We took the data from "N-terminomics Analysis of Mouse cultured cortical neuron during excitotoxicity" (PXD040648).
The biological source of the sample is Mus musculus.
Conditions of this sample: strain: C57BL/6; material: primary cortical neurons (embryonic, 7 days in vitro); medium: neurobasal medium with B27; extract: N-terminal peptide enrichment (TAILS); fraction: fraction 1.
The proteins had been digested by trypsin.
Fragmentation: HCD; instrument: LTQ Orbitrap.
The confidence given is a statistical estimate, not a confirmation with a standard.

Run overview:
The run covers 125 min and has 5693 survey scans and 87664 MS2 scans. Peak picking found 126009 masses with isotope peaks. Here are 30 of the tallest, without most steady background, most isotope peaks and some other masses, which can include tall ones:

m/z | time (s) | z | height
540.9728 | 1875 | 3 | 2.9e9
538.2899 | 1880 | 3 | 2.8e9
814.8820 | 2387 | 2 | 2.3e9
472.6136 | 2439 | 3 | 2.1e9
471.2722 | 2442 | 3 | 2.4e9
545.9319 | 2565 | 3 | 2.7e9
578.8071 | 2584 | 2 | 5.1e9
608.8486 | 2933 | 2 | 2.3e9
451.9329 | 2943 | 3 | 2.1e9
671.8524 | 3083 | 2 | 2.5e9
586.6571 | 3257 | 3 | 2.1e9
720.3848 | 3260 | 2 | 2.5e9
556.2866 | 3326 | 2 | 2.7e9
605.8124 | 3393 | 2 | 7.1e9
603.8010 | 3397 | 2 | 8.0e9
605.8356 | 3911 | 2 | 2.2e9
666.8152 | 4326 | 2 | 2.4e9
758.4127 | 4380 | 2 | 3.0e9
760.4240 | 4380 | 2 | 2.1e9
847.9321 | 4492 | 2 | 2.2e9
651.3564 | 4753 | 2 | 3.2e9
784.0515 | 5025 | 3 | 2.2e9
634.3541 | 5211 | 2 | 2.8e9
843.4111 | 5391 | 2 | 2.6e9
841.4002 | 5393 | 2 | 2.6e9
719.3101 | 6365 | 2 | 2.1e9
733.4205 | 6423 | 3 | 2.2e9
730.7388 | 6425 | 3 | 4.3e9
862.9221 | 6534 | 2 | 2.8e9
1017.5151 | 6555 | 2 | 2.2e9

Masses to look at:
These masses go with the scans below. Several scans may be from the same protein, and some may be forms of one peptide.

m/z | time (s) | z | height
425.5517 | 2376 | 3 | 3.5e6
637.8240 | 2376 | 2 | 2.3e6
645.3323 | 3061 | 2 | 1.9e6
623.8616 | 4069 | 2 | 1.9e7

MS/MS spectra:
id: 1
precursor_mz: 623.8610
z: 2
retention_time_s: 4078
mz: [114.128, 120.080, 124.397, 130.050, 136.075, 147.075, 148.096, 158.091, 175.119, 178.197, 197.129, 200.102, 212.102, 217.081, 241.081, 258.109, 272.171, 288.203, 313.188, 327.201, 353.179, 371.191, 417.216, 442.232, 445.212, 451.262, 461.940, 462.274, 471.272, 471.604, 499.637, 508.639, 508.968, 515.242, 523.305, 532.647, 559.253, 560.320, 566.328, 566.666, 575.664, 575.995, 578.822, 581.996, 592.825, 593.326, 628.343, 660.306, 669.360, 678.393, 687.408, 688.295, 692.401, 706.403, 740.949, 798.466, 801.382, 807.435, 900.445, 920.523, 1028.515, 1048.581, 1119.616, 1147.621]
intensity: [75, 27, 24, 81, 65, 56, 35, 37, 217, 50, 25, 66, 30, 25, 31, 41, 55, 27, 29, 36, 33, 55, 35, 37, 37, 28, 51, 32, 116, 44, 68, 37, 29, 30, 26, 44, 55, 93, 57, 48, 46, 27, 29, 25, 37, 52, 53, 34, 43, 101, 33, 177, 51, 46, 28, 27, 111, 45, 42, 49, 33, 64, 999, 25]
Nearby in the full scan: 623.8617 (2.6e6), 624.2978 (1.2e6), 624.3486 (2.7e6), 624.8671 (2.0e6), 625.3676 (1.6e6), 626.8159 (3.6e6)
Best hit: (me2)-VAQLEQVYIR (prob. 0.90)
Assignments: 136.08 is imm(Y), 158.09 is y1-NH3, 175.12 is y1, 200.10 is int AQ, 258.11 is int EQ, 288.20 is y2, 313.19 is int AQL, 327.20 is b3, 353.18 is int QLE-H2O, 371.19 is int QLE, 442.23 is int AQLE, 451.26 is y3, 678.39 is y5, 807.44 is y6, 920.52 is y7, 1048.58 is y8, 1119.62 is y9

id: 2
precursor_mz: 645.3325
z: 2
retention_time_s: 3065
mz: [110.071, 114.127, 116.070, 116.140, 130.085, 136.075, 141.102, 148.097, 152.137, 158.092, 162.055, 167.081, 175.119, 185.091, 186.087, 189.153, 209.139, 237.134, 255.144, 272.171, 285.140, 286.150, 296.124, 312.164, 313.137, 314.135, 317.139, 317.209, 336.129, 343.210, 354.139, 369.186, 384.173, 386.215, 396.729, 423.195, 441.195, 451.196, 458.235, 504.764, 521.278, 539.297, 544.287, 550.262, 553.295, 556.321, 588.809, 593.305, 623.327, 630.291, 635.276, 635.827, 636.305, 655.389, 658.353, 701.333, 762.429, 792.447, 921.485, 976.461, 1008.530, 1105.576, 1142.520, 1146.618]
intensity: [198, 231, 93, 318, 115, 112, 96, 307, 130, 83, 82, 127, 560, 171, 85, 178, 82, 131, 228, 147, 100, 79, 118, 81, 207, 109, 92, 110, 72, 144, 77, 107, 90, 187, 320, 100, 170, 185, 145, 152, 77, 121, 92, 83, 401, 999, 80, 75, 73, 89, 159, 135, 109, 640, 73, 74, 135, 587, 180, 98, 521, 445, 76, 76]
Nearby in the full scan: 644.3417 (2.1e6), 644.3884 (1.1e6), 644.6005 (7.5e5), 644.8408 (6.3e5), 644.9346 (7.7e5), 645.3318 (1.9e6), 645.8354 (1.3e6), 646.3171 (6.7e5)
Best hit: (ac)-AAPSEHVGLGGPR (prob. 0.99)
Assignments: 110.07 is imm(H), 158.09 is y1-NH3, 167.08 is b2-H2O, 175.12 is y1, 185.09 is b2, 209.14 is int HV-CO, 237.13 is int HV, 255.14 is y2-NH3, 272.17 is y2, 296.12 is int PSE-H2O, 312.16 is y3-NH3, 314.14 is int PSE, 336.13 is int SEH-H2O, 354.14 is int SEH, 369.19 is y4-NH3, 386.22 is y4, 396.73 is y8^2, 423.20 is int EHVG, 451.20 is int PSEH, 504.76 is y10^2, 539.30 is y6-NH3, 544.29 is y11-H2O^2, 550.26 is int PSEHV, 553.30 is y11^2, 556.32 is y6, 588.81 is y12^2, 635.28 is b6, 655.39 is y7, 792.45 is y8, 921.49 is y9, 1008.53 is y10, 1105.58 is y11

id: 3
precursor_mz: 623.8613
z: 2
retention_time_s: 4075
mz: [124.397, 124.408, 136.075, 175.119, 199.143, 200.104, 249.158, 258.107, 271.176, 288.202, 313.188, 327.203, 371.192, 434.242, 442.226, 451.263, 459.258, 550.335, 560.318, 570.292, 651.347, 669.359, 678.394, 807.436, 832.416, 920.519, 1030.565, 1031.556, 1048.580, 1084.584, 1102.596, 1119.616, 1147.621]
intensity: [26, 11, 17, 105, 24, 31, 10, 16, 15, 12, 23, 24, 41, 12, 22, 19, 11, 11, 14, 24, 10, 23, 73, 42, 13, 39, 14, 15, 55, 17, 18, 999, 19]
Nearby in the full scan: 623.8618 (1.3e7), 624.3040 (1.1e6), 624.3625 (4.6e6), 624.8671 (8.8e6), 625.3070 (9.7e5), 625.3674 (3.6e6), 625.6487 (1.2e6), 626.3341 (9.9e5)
The same precursor as scan 1 and at about the same time. Shared peaks include that scan's y1, y2, y3, y5, y6, y7, y8 and y9.
Best hit: (me2)-VAQLEQVYIR (prob. 0.90)
Assignments: 136.08 is imm(Y), 175.12 is y1, 199.14 is b2, 200.10 is int AQ, 258.11 is int EQ, 271.18 is y2-NH3, 288.20 is y2, 313.19 is int AQL, 327.20 is b3, 371.19 is int QLE, 434.24 is y3-NH3, 451.26 is y3, 550.34 is y4, 678.39 is y5, 807.44 is y6, 920.52 is y7, 1030.57 is y8-H2O, 1031.56 is y8-NH3, 1048.58 is y8, 1102.60 is y9-NH3, 1119.62 is y9

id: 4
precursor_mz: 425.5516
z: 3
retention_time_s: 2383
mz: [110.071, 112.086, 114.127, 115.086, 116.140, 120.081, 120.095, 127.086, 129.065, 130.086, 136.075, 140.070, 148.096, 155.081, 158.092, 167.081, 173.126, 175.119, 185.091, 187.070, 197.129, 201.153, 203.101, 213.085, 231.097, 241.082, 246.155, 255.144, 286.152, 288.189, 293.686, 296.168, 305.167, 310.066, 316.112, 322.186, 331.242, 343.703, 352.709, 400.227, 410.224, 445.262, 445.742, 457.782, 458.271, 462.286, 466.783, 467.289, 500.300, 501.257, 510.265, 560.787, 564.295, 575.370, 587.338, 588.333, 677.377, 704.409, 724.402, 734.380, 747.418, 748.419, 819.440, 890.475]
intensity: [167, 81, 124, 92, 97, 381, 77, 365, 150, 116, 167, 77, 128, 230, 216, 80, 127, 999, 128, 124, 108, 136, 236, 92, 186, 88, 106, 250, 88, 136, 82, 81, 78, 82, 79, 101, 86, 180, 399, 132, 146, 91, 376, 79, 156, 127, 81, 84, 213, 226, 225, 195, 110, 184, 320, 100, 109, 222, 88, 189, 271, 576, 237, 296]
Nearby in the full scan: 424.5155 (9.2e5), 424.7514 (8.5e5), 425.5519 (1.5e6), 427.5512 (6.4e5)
Best hit: GPTEADELMK(me2)R (prob. 0.90)
Assignments: 112.09 is imm(R-NH3), 127.09 is a2, 155.08 is b2, 158.09 is y1-NH3, 175.12 is y1, 187.07 is int AD, 203.10 is int TE-CO, 213.09 is int TE-H2O, 231.10 is int TE, 288.19 is y4^2, 316.11 is int EAD, 331.24 is y2, 343.70 is y5-H2O^2, 352.71 is y5^2, 410.22 is y6^2, 445.26 is y3-NH3, 445.74 is y7^2, 462.29 is y3, 501.26 is y8-H2O^2, 510.27 is y8^2, 560.79 is y9^2, 575.37 is y4, 704.41 is y5, 819.44 is y6, 890.48 is y7

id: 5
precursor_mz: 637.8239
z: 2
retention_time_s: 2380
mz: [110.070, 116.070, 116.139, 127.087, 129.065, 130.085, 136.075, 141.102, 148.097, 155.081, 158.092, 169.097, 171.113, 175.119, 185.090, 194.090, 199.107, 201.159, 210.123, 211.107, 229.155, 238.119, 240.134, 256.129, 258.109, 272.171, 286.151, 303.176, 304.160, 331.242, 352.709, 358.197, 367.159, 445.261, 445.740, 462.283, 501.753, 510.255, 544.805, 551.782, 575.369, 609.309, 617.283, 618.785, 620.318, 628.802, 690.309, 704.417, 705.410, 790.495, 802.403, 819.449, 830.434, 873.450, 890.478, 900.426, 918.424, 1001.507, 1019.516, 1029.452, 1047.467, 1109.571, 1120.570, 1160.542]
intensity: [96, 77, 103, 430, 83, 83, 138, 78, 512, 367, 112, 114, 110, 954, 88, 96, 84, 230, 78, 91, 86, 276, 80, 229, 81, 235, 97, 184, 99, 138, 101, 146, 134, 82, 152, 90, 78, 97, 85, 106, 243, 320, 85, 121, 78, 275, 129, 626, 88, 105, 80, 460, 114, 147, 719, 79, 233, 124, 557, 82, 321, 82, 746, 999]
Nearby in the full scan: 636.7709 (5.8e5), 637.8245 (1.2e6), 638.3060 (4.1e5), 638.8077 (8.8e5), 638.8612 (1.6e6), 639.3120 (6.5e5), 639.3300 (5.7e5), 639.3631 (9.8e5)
Same neutral mass as scan 4, at another charge and at about the same time. Shared peaks include that scan's y3, y4, y5, y5^2, y6, y7, y7^2 and y8^2.
Best hit: GPTEADELMK(me2)R (prob. 0.90)
Assignments: 127.09 is a2, 155.08 is b2, 158.09 is y1-NH3, 171.11 is int PT-CO, 175.12 is y1, 199.11 is int PT, 238.12 is b3-H2O, 256.13 is b3, 331.24 is y2, 352.71 is y5^2, 367.16 is b4-H2O, 445.26 is y3-NH3, 445.74 is y7^2, 462.28 is y3, 501.75 is y8-NH3^2, 510.26 is y8^2, 551.78 is y9-H2O^2, 575.37 is y4, 609.31 is y10^2, 704.42 is y5, 802.40 is y6-NH3, 819.45 is y6, 873.45 is y7-NH3, 890.48 is y7, 1001.51 is y8-H2O, 1019.52 is y8, 1120.57 is y9

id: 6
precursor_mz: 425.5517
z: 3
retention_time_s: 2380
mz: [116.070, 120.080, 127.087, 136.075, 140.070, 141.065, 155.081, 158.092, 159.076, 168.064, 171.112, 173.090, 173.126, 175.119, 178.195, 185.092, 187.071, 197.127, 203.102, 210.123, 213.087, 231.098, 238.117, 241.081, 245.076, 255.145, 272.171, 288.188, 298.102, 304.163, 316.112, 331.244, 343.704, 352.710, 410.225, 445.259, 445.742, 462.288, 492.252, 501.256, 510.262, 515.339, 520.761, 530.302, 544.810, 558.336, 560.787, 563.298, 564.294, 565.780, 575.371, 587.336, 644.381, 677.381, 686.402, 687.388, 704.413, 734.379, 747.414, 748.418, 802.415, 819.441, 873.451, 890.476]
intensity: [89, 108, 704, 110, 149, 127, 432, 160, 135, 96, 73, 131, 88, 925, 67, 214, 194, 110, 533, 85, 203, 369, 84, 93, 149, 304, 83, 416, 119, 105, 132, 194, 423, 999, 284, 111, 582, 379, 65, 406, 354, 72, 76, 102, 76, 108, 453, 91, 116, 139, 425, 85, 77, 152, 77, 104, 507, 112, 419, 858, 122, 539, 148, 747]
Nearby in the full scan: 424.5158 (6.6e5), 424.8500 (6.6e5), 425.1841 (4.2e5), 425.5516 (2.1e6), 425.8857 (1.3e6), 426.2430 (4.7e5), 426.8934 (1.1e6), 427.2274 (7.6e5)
The same neutral mass as scan 5, in a different charge state and at about the same time. The peaks in common include that scan's y3, y4, y5, y5^2, y6, y7, y7^2 and y8^2.
Best hit: GPTEADELMK(me2)R (prob. 0.90)
Assignments: 127.09 is a2, 155.08 is b2, 158.09 is y1-NH3, 159.08 is int AD-CO, 175.12 is y1, 187.07 is int AD, 203.10 is int TE-CO, 213.09 is int TE-H2O, 231.10 is int TE, 238.12 is b3-H2O, 245.08 is int DE, 288.19 is y4^2, 298.10 is int EAD-H2O, 316.11 is int EAD, 331.24 is y2, 343.70 is y5-H2O^2, 352.71 is y5^2, 410.23 is y6^2, 445.26 is y3-NH3, 445.74 is y7^2, 462.29 is y3, 501.26 is y8-H2O^2, 510.26 is y8^2, 530.30 is int ELMK(me2), 560.79 is y9^2, 575.37 is y4, 686.40 is y5-H2O, 687.39 is y5-NH3, 704.41 is y5, 802.42 is y6-NH3, 819.44 is y6, 873.45 is y7-NH3, 890.48 is y7

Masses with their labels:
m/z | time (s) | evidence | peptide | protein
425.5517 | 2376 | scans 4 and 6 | GPTEADELMK(me2)R | G6pdx
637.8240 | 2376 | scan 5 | GPTEADELMK(me2)R | G6pdx
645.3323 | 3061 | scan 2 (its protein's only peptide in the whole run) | (ac)-AAPSEHVGLGGPR | Neurl2 (rests on one peptide)
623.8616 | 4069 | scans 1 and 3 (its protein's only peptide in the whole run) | (me2)-VAQLEQVYIR | Snrpd3 (rests on one peptide)